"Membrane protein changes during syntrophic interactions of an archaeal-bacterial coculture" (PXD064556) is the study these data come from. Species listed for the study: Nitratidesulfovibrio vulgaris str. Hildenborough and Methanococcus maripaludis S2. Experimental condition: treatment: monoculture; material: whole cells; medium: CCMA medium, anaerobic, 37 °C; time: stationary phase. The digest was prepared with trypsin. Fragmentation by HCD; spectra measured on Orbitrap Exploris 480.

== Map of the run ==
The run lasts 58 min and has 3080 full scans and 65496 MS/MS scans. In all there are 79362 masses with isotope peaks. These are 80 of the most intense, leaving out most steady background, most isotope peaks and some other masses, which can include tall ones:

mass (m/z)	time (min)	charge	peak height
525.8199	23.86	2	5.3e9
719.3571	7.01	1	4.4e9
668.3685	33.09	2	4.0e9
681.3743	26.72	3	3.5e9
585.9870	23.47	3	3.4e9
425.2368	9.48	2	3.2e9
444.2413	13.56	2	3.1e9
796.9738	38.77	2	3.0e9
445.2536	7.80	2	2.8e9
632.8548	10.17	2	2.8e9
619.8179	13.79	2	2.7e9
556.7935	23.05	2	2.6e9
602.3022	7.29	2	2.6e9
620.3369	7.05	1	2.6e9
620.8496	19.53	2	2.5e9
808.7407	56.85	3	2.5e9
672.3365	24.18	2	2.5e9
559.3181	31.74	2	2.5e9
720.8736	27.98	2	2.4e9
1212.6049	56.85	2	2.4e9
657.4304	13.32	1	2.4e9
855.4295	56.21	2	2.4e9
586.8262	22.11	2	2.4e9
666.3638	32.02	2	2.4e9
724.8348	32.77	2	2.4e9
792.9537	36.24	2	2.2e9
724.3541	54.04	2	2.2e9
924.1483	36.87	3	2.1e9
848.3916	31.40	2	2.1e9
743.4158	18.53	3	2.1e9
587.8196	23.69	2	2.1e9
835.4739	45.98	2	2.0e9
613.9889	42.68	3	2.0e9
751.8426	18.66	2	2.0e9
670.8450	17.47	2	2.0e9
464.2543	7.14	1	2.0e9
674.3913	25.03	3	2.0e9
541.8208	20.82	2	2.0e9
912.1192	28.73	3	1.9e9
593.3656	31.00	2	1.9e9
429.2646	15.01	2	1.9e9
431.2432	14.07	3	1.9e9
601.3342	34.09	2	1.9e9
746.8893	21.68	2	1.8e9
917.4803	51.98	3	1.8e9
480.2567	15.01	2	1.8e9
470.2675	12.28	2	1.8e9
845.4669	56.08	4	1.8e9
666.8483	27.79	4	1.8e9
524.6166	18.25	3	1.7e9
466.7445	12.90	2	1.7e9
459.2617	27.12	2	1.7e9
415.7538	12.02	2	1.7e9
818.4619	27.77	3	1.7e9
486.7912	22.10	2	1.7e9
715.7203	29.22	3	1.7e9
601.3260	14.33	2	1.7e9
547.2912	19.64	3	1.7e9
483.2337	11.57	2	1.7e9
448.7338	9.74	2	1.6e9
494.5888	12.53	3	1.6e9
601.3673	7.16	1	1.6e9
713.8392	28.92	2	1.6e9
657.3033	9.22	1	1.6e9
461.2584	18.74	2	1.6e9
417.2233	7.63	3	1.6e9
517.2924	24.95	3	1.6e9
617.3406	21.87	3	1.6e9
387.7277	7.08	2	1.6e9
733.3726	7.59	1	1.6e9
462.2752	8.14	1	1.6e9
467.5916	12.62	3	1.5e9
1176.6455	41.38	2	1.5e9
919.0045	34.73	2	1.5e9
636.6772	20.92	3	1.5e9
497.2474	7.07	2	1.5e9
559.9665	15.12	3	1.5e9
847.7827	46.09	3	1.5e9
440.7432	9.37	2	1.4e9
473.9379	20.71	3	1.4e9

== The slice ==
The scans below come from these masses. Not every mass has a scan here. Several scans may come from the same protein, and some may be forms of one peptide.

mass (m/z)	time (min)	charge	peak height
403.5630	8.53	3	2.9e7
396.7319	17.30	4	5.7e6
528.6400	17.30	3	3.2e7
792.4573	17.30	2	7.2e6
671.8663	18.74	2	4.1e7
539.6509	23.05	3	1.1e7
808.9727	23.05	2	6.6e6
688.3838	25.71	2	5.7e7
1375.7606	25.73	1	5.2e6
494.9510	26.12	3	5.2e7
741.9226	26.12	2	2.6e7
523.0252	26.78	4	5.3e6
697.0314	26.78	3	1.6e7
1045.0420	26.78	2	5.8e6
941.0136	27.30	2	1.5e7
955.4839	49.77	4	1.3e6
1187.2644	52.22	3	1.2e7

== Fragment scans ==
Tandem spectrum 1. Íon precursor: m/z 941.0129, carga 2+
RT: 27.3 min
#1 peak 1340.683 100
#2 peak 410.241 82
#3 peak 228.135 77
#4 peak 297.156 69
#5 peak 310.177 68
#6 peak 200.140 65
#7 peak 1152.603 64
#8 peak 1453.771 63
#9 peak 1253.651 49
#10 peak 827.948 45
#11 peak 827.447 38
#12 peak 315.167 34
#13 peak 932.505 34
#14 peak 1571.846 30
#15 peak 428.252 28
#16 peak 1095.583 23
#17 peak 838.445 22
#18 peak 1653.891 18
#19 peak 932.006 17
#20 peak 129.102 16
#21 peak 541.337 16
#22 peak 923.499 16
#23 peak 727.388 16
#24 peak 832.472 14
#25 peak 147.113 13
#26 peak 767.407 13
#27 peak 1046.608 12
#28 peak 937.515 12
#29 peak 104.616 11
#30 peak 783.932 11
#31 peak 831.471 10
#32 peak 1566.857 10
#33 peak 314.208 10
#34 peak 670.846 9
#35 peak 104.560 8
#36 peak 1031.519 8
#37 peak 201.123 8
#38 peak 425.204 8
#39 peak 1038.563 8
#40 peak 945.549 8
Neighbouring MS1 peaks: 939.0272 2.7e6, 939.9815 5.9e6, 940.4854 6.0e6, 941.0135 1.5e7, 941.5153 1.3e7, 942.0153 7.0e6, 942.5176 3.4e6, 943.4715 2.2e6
Best candidate: NISILSTGGTVASRVDYK [0.99]
Marked peaks: 129.10 = y1-18 | 147.11 = y1 | 200.14 = a2 | 201.12 = internal IS | 228.14 = b2 | 297.16 = b3-18 | 310.18 = y2 | 314.21 = internal ISI | 315.17 = b3 | 410.24 = b4-18 | 425.20 = y3 | 428.25 = b4 | 541.34 = b5 | 670.85 = y13^2 | 727.39 = y14^2 | 767.41 = y6 | 783.93 = y15^2 | 827.45 = y16^2 | 827.95 = y16^2+i | 838.45 = y7 | 932.01 = parent-18^2 | 932.51 = parent-17^2 | 937.52 = y8 | 1038.56 = y9 | 1095.58 = y10 | 1152.60 = y11 | 1253.65 = y12 | 1340.68 = y13 | 1453.77 = y14 | 1566.86 = y15 | 1571.85 = b16 | 1653.89 = y16

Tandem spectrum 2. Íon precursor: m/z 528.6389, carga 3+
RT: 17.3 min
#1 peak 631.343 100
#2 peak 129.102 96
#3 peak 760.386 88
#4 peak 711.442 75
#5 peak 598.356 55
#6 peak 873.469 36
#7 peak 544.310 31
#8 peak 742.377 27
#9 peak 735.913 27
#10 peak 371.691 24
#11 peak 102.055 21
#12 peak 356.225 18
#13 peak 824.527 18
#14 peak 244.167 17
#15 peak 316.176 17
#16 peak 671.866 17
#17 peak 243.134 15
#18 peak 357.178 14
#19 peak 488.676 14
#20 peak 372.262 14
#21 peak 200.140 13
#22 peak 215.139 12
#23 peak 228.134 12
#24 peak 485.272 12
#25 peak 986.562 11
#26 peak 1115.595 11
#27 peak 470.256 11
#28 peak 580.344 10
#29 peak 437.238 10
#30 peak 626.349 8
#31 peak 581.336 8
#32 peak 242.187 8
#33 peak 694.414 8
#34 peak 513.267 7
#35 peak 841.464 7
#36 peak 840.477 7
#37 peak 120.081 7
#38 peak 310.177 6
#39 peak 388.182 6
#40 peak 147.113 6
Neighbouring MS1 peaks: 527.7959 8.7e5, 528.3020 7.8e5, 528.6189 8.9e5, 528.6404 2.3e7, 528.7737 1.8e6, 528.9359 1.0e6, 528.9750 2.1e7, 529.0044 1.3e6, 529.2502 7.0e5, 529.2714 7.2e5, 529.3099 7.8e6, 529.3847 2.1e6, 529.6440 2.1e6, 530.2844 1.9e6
Best candidate: IKNIEILESGDKPK [0.99]
Marked peaks: 102.06 = immonium E | 129.10 = y1-18 | 147.11 = y1 | 200.14 = internal NI-28 | 215.14 = internal IE-28 | 228.13 = internal NI | 242.19 = b2 | 243.13 = internal IE | 244.17 = y2 | 316.18 = y6^2 | 357.18 = internal NIE | 371.69 = y7-18^2 | 372.26 = y3 | 388.18 = internal SGDK | 437.24 = y8^2 | 485.27 = y9-17^2 | 544.31 = y5 | 580.34 = b5-18 | 581.34 = b5-17 | 598.36 = b5 | 631.34 = y6 | 671.87 = y12^2 | 694.41 = b6-17 | 711.44 = b6 | 735.91 = y13^2 | 742.38 = y7-18 | 760.39 = y7 | 824.53 = b7 | 873.47 = y8 | 986.56 = y9 | 1115.60 = y10

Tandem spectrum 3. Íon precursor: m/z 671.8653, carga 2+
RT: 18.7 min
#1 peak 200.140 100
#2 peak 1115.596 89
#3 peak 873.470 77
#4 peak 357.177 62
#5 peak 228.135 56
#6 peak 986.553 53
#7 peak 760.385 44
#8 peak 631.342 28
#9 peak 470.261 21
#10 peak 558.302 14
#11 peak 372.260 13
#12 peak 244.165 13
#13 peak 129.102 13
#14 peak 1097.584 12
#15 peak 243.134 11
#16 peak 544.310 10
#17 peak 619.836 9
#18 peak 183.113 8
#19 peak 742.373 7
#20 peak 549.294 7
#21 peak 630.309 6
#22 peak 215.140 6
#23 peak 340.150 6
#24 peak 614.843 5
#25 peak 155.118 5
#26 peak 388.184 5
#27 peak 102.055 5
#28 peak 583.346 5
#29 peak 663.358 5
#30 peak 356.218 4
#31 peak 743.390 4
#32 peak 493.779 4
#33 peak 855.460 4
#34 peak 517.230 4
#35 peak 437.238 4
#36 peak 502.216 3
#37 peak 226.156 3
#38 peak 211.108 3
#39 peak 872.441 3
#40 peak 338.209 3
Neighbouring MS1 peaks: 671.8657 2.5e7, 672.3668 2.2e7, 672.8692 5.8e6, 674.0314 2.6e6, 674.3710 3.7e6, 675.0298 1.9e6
Compared with scan 2, the neutral mass is about 241.18 Da lighter. Recurring here: scan 2's y3, y5, y6, y7, y8, y8^2, y9 and y10. Shifted by that mass: scan 2's b5 to 357.18 (b3 here), b6 to 470.26 (b4 here), b7 to 583.35 (b5 here).
Best candidate: NIEILESGDKPK [0.99]
Marked peaks: 102.06 = immonium E | 129.10 = y1-18 | 200.14 = a2 | 211.11 = b2-17 | 215.14 = internal IE-28 | 226.16 = y2-18 | 228.14 = b2 | 243.13 = internal IE | 244.17 = y2 | 338.21 = internal IEI-18 | 340.15 = b3-17 | 356.22 = internal IEI | 357.18 = b3 | 372.26 = y3 | 388.18 = internal SGDK | 437.24 = y8^2 | 470.26 = b4 | 493.78 = y9^2 | 544.31 = y5 | 549.29 = y10-18^2 | 558.30 = y10^2 | 583.35 = b5 | 614.84 = y11^2 | 631.34 = y6 | 663.36 = parent-17^2 | 742.37 = y7-18 | 760.39 = y7 | 855.46 = y8-18 | 873.47 = y8 | 986.55 = y9 | 1097.58 = y10-18 | 1115.60 = y10

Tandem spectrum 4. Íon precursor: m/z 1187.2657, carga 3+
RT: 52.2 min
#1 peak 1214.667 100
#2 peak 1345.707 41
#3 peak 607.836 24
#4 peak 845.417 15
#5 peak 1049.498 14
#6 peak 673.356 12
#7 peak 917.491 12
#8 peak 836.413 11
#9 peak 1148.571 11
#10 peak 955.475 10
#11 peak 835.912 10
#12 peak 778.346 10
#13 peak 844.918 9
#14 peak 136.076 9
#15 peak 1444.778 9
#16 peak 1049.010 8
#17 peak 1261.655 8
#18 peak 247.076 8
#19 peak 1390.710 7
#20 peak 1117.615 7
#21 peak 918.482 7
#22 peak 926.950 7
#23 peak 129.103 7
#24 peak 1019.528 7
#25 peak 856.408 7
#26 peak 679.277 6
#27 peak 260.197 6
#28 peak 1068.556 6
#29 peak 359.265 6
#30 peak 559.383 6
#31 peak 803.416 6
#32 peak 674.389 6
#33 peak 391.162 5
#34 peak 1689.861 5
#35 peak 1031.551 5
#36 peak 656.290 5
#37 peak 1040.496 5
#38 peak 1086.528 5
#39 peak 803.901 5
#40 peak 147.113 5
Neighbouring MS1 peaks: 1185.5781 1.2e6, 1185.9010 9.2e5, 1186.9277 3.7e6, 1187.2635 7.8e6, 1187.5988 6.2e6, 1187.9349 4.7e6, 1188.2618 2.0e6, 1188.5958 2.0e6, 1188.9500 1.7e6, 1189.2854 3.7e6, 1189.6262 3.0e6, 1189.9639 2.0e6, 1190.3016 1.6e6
Best candidate: MDIGDFVKLELENTTYSGTVMPSLNEDTVVIK isolated at M+1 [0.95]
Marked peaks: 129.10 = y1-18 | 136.08 = immonium Y | 147.11 = y1 | 247.08 = b2 | 260.20 = y2 | 359.27 = y3 | 559.38 = y5 | 607.84 = y11^2 | 656.29 = internal PSLNED | 673.36 = y12^2 | 679.28 = b6 | 778.35 = b7 | 844.92 = b15-18^2 | 845.42 = b15-17^2 | 917.49 = y8 | 1019.53 = b9 | 1049.50 = b19-17^2 | 1117.62 = y10 | 1148.57 = b10 | 1214.67 = y11 | 1261.66 = b11 | 1345.71 = y12 | 1444.78 = y13 | 1689.86 = y16

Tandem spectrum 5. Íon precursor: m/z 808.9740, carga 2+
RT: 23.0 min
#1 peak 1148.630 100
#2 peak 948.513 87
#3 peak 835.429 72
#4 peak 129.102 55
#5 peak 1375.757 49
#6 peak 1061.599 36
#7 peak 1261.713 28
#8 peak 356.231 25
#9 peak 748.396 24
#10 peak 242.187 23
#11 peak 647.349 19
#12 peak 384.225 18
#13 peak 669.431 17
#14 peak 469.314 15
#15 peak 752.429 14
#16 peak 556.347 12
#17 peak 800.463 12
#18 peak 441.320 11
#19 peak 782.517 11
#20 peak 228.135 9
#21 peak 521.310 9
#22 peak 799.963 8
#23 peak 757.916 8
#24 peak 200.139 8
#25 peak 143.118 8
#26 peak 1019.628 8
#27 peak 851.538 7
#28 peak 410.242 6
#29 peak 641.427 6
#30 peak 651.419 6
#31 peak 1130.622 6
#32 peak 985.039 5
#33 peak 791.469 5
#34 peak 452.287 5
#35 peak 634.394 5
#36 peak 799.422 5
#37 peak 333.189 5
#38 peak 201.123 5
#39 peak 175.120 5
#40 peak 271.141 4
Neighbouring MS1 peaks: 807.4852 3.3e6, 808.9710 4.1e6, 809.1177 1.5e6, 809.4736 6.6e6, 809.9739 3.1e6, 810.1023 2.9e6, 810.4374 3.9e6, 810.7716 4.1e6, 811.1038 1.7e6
Best candidate: LKNISILSTGGTVASR [0.99]
Marked peaks: 175.12 = y1 | 200.14 = internal NI-28 | 201.12 = internal IS | 228.14 = internal NI | 242.19 = b2 | 333.19 = y3 | 356.23 = b3 | 441.32 = a4 | 452.29 = b4-17 | 469.31 = b4 | 556.35 = b5 | 647.35 = y7 | 651.42 = b6-18 | 669.43 = b6 | 748.40 = y8 | 752.43 = y15^2 | 782.52 = b7 | 799.96 = parent-18^2 | 800.46 = parent-17^2 | 835.43 = y9 | 851.54 = b8-18 | 948.51 = y10 | 1061.60 = y11 | 1130.62 = y12-18 | 1148.63 = y12 | 1261.71 = y13 | 1375.76 = y14

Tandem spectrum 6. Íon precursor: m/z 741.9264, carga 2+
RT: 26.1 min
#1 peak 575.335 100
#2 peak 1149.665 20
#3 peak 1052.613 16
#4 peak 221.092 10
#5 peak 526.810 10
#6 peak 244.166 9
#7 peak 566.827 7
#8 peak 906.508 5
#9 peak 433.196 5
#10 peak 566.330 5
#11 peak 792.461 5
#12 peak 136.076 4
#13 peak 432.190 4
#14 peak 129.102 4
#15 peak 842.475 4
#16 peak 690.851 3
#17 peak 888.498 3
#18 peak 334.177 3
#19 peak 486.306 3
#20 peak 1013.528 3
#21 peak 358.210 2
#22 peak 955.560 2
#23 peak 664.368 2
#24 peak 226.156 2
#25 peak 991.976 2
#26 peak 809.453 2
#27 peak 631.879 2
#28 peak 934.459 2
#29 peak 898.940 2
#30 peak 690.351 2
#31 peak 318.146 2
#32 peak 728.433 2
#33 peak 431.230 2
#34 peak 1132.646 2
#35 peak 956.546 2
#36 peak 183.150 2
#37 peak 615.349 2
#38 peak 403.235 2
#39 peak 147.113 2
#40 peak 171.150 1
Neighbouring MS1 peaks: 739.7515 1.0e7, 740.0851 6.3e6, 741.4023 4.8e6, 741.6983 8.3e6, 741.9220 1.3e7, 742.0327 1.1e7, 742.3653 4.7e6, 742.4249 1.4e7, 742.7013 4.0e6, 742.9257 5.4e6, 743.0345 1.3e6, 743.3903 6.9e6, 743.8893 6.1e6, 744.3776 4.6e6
Best candidate: YGLPPLNLEKNPK [0.99]
Marked peaks: 129.10 = y1-18 | 136.08 = immonium Y | 147.11 = y1 | 221.09 = b2 | 226.16 = y2-18 | 244.17 = y2 | 334.18 = b3 | 358.21 = y3 | 403.24 = a4 | 431.23 = b4 | 486.31 = y4 | 526.81 = y9^2 | 566.33 = y10-18^2 | 566.83 = y10-17^2 | 575.34 = y10^2 | 615.35 = y5 | 631.88 = y11^2 | 664.37 = internal PPLNLE | 728.43 = y6 | 842.48 = y7 | 955.56 = y8 | 1052.61 = y9 | 1132.65 = y10-17 | 1149.67 = y10

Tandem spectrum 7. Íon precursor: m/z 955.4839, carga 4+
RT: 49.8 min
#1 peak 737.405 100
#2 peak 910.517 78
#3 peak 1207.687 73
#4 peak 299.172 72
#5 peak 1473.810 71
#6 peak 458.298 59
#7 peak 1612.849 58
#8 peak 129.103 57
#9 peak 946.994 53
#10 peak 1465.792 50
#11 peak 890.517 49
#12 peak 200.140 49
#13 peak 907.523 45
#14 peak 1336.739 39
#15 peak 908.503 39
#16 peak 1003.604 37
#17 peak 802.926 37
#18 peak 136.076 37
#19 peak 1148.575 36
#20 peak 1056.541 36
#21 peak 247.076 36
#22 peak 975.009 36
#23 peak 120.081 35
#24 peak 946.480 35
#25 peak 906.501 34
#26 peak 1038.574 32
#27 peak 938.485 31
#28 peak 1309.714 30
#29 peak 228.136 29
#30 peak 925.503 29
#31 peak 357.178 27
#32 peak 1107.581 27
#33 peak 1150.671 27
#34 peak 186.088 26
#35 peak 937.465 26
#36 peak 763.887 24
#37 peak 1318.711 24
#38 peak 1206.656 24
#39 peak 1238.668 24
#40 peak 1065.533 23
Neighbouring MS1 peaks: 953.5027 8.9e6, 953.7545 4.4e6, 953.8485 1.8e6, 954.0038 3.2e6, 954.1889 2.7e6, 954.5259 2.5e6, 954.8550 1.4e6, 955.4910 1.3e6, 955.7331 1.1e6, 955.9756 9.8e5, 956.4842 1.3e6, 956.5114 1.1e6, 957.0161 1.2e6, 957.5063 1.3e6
Best candidate: MDIGDFVKLELENTTYSGTVMPSLNEDTVVIKMK isolated at M+1 [0.55]; or another sequence or form [0.45]
Marked peaks: 120.08 = immonium F | 129.10 = y1-18 | 136.08 = immonium Y | 247.08 = b2 | 357.18 = internal LEN | 737.41 = y13^2 | 802.93 = y14^2 | 975.01 = y18^2 | 1056.54 = y19^2 | 1148.58 = b10 | 1473.81 = y13

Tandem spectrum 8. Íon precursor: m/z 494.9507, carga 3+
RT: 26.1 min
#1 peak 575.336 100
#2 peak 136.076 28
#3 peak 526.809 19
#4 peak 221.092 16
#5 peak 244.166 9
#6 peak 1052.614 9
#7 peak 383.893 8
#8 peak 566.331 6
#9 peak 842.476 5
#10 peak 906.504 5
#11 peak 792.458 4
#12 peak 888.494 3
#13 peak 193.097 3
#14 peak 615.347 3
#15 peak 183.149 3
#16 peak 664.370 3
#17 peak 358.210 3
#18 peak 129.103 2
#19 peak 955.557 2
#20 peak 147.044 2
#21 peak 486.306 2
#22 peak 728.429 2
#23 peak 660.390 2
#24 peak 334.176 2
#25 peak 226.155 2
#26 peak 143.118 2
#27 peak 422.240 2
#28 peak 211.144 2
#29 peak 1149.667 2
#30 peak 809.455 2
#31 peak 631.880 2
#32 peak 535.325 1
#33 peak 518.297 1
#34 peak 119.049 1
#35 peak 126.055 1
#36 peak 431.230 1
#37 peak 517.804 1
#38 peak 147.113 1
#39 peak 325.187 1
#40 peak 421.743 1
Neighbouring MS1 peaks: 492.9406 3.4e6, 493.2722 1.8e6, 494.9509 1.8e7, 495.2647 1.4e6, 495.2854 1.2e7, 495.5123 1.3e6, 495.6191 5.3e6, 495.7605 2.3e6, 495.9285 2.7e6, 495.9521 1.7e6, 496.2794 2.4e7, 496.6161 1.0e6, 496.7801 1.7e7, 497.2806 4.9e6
The same neutral mass as scan 6, in a different charge state and at about the same time. The peaks in common include scan 6's y6, y7, y8, y9, y9^2, y10, y10^2 and y11^2.
Best candidate: YGLPPLNLEKNPK [0.99]
Marked peaks: 129.10 = y1-18 | 136.08 = immonium Y | 147.11 = y1 | 183.15 = internal LP-28 | 193.10 = a2 | 211.14 = internal LP | 221.09 = b2 | 226.16 = y2-18 | 244.17 = y2 | 325.19 = internal PLN | 334.18 = b3 | 358.21 = y3 | 383.89 = y10^3 | 421.74 = y7^2 | 422.24 = internal PPLN | 431.23 = b4 | 486.31 = y4 | 517.80 = y9-18^2 | 518.30 = y9-17^2 | 526.81 = y9^2 | 535.33 = internal PPLNL | 566.33 = y10-18^2 | 575.34 = y10^2 | 615.35 = y5 | 631.88 = y11^2 | 660.39 = y12^2 | 664.37 = internal PPLNLE | 728.43 = y6 | 842.48 = y7 | 955.56 = y8 | 1052.61 = y9 | 1149.67 = y10

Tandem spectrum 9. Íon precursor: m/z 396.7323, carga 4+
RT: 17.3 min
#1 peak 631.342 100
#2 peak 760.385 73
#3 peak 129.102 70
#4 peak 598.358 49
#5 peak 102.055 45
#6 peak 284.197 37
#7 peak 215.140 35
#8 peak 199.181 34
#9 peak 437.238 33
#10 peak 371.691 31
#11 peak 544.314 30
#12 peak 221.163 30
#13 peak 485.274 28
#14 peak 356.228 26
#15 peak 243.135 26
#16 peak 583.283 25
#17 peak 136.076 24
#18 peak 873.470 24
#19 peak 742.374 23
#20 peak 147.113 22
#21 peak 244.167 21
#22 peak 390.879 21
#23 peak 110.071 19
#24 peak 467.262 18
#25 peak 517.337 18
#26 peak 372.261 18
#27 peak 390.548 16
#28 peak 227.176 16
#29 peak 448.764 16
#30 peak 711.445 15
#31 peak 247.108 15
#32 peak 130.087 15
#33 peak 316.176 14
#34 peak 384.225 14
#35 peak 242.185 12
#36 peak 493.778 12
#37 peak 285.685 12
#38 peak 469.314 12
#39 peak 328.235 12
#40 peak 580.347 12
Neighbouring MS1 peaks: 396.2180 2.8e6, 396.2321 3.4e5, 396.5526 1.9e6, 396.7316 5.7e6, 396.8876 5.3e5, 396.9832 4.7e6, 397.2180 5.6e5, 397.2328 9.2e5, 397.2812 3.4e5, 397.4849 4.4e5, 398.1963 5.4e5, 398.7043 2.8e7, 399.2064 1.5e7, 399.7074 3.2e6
Same neutral mass as scan 2, in a different charge state and at about the same time. The peaks in common include that scan's y2, y3, y5, y6, y6^2, y7, y8 and y8^2.
Best candidate: IKNIEILESGDKPK [0.99]
Marked peaks: 102.06 = immonium E | 129.10 = y1-18 | 130.09 = y1-17 | 147.11 = y1 | 199.18 = internal IL-28 | 215.14 = internal IE-28 | 227.18 = internal IL | 242.19 = b2 | 243.14 = internal IE | 244.17 = y2 | 316.18 = y6^2 | 328.24 = a3 | 356.23 = b3 | 371.69 = y7-18^2 | 372.26 = y3 | 437.24 = y8^2 | 469.31 = b4 | 485.27 = internal KNIE | 493.78 = y9^2 | 544.31 = y5 | 580.35 = b5-18 | 598.36 = b5 | 631.34 = y6 | 711.45 = b6 | 742.37 = y7-18 | 760.39 = y7 | 873.47 = y8

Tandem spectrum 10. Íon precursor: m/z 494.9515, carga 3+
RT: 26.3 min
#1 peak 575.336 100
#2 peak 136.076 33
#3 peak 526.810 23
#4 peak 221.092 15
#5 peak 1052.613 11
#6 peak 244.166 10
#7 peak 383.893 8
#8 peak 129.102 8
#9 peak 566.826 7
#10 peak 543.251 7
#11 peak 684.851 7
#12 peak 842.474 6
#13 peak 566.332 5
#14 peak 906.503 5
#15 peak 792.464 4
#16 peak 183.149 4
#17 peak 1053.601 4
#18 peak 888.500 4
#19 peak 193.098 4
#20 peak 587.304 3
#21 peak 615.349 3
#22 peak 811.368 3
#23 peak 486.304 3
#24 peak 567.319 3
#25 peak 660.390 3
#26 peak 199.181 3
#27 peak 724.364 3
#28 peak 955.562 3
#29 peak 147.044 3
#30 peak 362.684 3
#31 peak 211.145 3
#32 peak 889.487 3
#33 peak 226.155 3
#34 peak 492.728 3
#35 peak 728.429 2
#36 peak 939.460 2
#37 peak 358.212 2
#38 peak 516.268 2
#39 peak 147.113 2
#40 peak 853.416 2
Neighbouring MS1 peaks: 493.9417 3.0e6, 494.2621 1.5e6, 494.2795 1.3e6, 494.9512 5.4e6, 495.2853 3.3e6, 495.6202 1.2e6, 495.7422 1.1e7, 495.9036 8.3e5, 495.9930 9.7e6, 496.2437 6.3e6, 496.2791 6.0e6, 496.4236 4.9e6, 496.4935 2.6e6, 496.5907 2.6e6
Same precursor as scan 8 and at about the same time. Shared peaks include scan 8's y6, y7, y8, y9, y9^2, y10^2, y10^3 and y12^2.
Best candidate: YGLPPLNLEKNPK [0.99]
Marked peaks: 129.10 = y1-18 | 136.08 = immonium Y | 147.11 = y1 | 183.15 = internal LP-28 | 193.10 = a2 | 211.15 = internal LP | 221.09 = b2 | 226.16 = y2-18 | 244.17 = y2 | 358.21 = y3 | 383.89 = y10^3 | 486.30 = y4 | 526.81 = y9^2 | 566.33 = y10-18^2 | 566.83 = y10-17^2 | 567.32 = internal PLNLE | 575.34 = y10^2 | 615.35 = y5 | 660.39 = y12^2 | 728.43 = y6 | 842.47 = y7 | 955.56 = y8 | 1052.61 = y9

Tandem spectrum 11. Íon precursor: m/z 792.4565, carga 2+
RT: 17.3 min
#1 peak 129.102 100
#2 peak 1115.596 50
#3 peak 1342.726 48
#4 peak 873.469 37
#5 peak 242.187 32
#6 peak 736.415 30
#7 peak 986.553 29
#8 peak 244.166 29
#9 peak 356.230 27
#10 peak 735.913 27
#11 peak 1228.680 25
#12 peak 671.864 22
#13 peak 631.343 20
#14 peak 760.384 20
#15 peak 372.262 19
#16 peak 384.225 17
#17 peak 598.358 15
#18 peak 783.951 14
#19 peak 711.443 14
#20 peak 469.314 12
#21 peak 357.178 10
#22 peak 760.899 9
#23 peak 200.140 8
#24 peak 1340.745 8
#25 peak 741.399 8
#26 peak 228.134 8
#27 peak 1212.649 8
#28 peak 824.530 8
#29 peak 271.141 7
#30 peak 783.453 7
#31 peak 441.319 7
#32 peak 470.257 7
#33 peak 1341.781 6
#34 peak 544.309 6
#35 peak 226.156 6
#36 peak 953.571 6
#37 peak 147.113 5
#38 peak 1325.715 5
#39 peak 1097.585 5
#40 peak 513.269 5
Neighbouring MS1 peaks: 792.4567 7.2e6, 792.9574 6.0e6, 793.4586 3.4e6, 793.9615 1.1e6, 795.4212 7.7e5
Same neutral mass as scan 9, in a different charge state and at about the same time. Recurring here: scan 9's b6, y1, y2, y3, y5, y6, y7 and y8.
Best candidate: IKNIEILESGDKPK [0.99]
Marked peaks: 129.10 = y1-18 | 147.11 = y1 | 200.14 = internal NI-28 | 226.16 = y2-18 | 228.13 = internal NI | 242.19 = b2 | 244.17 = y2 | 356.23 = b3 | 357.18 = internal NIE | 372.26 = y3 | 441.32 = a4 | 469.31 = b4 | 470.26 = y4-17 | 544.31 = y5 | 598.36 = b5 | 631.34 = y6 | 671.86 = y12^2 | 711.44 = b6 | 735.91 = y13^2 | 736.42 = y13^2+i | 760.38 = y7 | 783.45 = parent-18^2 | 824.53 = b7 | 873.47 = y8 | 953.57 = b8 | 986.55 = y9 | 1097.59 = y10-18 | 1115.60 = y10 | 1212.65 = b11 | 1228.68 = y11 | 1340.75 = b12 | 1342.73 = y12

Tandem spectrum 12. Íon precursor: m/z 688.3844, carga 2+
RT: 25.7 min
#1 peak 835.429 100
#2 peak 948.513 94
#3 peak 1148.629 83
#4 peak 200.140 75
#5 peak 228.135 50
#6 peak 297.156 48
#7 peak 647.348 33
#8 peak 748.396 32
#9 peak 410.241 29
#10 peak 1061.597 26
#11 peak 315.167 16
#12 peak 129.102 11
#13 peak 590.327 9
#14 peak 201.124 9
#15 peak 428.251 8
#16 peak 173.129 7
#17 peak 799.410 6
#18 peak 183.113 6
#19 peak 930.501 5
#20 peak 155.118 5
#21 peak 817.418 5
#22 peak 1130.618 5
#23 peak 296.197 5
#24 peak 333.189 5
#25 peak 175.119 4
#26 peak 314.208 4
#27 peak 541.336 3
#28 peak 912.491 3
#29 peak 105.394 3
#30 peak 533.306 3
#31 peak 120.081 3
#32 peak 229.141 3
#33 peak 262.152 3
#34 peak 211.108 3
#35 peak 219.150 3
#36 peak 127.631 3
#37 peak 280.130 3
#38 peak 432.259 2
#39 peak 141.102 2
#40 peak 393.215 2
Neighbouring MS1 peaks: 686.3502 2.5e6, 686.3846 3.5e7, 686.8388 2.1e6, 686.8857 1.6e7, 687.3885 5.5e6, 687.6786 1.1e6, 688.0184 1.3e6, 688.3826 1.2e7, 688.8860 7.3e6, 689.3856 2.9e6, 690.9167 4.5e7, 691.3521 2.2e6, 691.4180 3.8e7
Against scan 5, this peptide measures about 241.18 Da lighter. Recurring here: scan 5's y1, y3, y7, y8, y9, y10, y11 and y12. Shifted by that mass: that scan's b4 to 228.14 (b2 here), b5 to 315.17 (b3 here), b6 to 428.25 (b4 here), b7 to 541.34 (b5 here).
Best candidate: NISILSTGGTVASR [0.99]
Marked peaks: 173.13 = internal IS-28 | 175.12 = y1 | 183.11 = internal IS-18 | 200.14 = a2 | 201.12 = internal IS | 211.11 = b2-17 | 228.14 = b2 | 229.14 = b2+i | 262.15 = y2 | 296.20 = internal ISI-18 | 297.16 = b3-18 | 314.21 = internal ISI | 315.17 = b3 | 333.19 = y3 | 410.24 = b4-18 | 428.25 = b4 | 432.26 = y4 | 533.31 = y5 | 541.34 = b5 | 590.33 = y6 | 647.35 = y7 | 748.40 = y8 | 817.42 = y9-18 | 835.43 = y9 | 930.50 = y10-18 | 948.51 = y10 | 1061.60 = y11 | 1130.62 = y12-18 | 1148.63 = y12

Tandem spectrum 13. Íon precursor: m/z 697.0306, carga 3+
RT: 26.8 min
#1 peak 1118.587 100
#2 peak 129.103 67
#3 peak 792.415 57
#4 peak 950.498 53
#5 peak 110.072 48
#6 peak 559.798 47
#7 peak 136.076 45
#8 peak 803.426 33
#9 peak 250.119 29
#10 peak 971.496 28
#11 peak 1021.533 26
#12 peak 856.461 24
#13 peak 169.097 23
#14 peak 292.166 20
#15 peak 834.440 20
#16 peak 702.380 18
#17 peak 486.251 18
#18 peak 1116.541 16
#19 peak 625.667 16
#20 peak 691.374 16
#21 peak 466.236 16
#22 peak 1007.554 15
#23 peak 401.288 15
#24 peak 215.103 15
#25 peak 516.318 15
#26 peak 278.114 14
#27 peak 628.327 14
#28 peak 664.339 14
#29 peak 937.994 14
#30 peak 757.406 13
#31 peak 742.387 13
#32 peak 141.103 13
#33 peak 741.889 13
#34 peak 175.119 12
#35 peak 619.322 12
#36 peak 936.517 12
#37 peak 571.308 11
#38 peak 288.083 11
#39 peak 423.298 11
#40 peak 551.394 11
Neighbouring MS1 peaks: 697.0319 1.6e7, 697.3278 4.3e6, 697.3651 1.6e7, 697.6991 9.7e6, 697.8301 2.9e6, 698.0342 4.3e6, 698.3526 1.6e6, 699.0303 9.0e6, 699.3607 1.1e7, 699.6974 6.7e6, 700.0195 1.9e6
Best candidate: VDYKTGAVHPAFTADDLIR [0.99]
Marked peaks: 110.07 = immonium H | 136.08 = immonium Y | 141.10 = internal PA-28 | 169.10 = internal PA | 175.12 = y1 | 215.10 = b2 | 292.17 = internal YK | 401.29 = y3 | 486.25 = b9^2 | 516.32 = y4 | 559.80 = y10^2 | 571.31 = y16^3 | 619.32 = y11-18^2 | 625.67 = y17^3 | 628.33 = y11^2 | 702.38 = y6 | 741.89 = y14^2 | 742.39 = y14^2+i | 792.42 = y15^2 | 803.43 = y7 | 834.44 = b8 | 856.46 = y16^2 | 937.99 = y17^2 | 950.50 = y8 | 971.50 = b9 | 1021.53 = y9 | 1118.59 = y10

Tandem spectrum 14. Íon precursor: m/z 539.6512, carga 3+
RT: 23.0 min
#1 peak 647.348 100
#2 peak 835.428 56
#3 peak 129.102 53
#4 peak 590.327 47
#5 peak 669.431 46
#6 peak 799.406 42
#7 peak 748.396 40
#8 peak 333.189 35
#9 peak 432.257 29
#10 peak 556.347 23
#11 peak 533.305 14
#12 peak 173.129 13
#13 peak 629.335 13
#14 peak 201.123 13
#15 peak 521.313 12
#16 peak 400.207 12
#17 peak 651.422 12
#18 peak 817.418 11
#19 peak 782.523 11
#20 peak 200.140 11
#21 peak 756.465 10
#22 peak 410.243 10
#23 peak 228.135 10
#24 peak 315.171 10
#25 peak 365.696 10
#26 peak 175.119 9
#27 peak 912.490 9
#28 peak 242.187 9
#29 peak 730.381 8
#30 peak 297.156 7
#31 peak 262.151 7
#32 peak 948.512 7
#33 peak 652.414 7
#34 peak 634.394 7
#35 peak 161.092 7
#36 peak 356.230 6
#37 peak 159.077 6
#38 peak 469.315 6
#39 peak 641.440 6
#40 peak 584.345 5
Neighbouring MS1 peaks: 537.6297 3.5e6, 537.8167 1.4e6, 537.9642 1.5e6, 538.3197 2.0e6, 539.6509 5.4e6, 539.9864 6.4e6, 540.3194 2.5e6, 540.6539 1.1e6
Same neutral mass as scan 5, in a different charge state and at about the same time. The peaks in common include scan 5's b5, b6, y1, y3, y7, y8, y9 and y10.
Best candidate: LKNISILSTGGTVASR [0.99]
Marked peaks: 159.08 = internal TG | 173.13 = internal IS-28 | 175.12 = y1 | 200.14 = internal NI-28 | 201.12 = internal IS | 228.14 = internal NI | 242.19 = b2 | 262.15 = y2 | 315.17 = y7-18^2 | 333.19 = y3 | 356.23 = b3 | 365.70 = y8-18^2 | 432.26 = y4 | 469.32 = b4 | 533.31 = y5 | 556.35 = b5 | 584.35 = b12-18^2 | 590.33 = y6 | 629.34 = y7-18 | 641.44 = a6 | 647.35 = y7 | 651.42 = b6-18 | 669.43 = b6 | 730.38 = y8-18 | 748.40 = y8 | 817.42 = y9-18 | 835.43 = y9 | 948.51 = y10

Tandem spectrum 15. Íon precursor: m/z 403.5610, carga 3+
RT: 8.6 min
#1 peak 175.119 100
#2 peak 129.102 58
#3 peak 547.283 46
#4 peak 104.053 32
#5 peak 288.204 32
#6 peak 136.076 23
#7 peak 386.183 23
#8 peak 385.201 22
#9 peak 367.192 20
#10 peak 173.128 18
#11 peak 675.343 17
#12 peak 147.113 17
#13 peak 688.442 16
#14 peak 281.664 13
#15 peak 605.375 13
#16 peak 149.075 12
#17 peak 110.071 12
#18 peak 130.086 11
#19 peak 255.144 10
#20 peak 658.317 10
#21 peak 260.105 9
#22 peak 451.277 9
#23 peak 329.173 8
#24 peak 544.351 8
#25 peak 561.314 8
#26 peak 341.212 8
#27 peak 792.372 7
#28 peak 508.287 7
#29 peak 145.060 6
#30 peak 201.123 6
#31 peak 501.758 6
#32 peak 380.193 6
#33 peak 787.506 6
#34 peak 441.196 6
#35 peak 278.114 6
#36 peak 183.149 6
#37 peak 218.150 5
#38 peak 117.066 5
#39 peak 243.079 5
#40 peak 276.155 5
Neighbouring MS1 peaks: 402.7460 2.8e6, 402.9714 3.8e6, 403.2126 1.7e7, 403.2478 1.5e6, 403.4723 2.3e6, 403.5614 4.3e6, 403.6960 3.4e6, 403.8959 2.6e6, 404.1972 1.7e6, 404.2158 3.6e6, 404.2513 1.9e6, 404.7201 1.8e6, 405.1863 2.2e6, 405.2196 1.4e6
Best candidate: SGYNVGIDKKK [0.50]; or SGYNVGLDKKK [0.50]
The sequence fits with Ile and with Leu.
Marked peaks (best match): 117.07 = a2 | 129.10 = y1-18 | 130.09 = y1-17 | 136.08 = immonium Y | 145.06 = b2 | 147.11 = y1 | 451.28 = y8^2 | 561.31 = y10^2 | 688.44 = y6 | 787.51 = y7

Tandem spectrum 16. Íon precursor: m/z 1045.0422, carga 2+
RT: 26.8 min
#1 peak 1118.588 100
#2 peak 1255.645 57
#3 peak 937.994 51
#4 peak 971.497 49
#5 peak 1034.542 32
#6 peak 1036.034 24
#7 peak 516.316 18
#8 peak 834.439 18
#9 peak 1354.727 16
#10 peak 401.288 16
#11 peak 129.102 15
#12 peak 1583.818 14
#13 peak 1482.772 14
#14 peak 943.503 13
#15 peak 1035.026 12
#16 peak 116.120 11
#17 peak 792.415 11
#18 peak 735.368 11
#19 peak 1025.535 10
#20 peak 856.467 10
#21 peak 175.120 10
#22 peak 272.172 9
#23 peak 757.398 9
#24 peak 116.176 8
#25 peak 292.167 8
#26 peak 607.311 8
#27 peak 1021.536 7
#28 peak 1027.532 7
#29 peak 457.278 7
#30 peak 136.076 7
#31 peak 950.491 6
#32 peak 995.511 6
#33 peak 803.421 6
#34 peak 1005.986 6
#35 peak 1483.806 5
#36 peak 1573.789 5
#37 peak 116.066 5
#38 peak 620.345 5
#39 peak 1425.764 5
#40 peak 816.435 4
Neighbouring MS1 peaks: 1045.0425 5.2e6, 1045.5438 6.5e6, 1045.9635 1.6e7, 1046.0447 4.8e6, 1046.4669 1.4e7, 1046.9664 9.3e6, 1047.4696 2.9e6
Same neutral mass as scan 13, in a different charge state and at about the same time. Shared peaks include that scan's y4, y7, y8, y9, y10, y15^2, y16^2 and y17^2.
Best candidate: VDYKTGAVHPAFTADDLIR [0.99]
Marked peaks: 136.08 = immonium Y | 175.12 = y1 | 292.17 = internal YK | 401.29 = y3 | 516.32 = y4 | 607.31 = b5 | 735.37 = b7 | 792.42 = y15^2 | 803.42 = y7 | 816.44 = b8-18 | 834.44 = b8 | 856.47 = y16^2 | 937.99 = y17^2 | 943.50 = a9 | 950.49 = y8 | 971.50 = b9 | 995.51 = y18^2 | 1021.54 = y9 | 1036.03 = parent-18^2 | 1118.59 = y10 | 1255.65 = y11 | 1354.73 = y12 | 1425.76 = y13 | 1482.77 = y14 | 1583.82 = y15

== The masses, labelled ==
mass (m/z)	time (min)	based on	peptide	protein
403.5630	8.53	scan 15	SGYNVGIDKKK (I or L uncertain)	gatD
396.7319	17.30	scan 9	IKNIEILESGDKPK	gatD
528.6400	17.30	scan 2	IKNIEILESGDKPK	gatD
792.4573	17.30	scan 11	IKNIEILESGDKPK	gatD
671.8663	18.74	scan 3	NIEILESGDKPK	gatD
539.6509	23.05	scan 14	LKNISILSTGGTVASR	gatD
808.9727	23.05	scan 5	LKNISILSTGGTVASR	gatD
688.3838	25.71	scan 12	NISILSTGGTVASR	gatD
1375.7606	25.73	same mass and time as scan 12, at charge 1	NISILSTGGTVASR	gatD
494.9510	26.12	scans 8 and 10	YGLPPLNLEKNPK	gatD
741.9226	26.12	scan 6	YGLPPLNLEKNPK	gatD
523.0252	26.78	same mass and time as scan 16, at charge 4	VDYKTGAVHPAFTADDLIR	gatD
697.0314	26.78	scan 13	VDYKTGAVHPAFTADDLIR	gatD
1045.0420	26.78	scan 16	VDYKTGAVHPAFTADDLIR	gatD
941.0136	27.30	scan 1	NISILSTGGTVASRVDYK	gatD
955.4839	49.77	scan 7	MDIGDFVKLELENTTYSGTVMPSLNEDTVVIKMK isolated at M+1 (uncertain)	gatD, if the peptide is right
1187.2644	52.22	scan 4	MDIGDFVKLELENTTYSGTVMPSLNEDTVVIK isolated at M+1	gatD

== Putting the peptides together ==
- Scans 1, 2, 3, 4, 5, 6, 8, 9, 10, 11, 12, 13, 14, 15 and 16: 9 peptides of Glutamyl-tRNA(Gln) amidotransferase subunit D (gatD, P61400). These scans cover residues 1-32 and 35-107 of its 418 residues. Scan 7 may belong here too.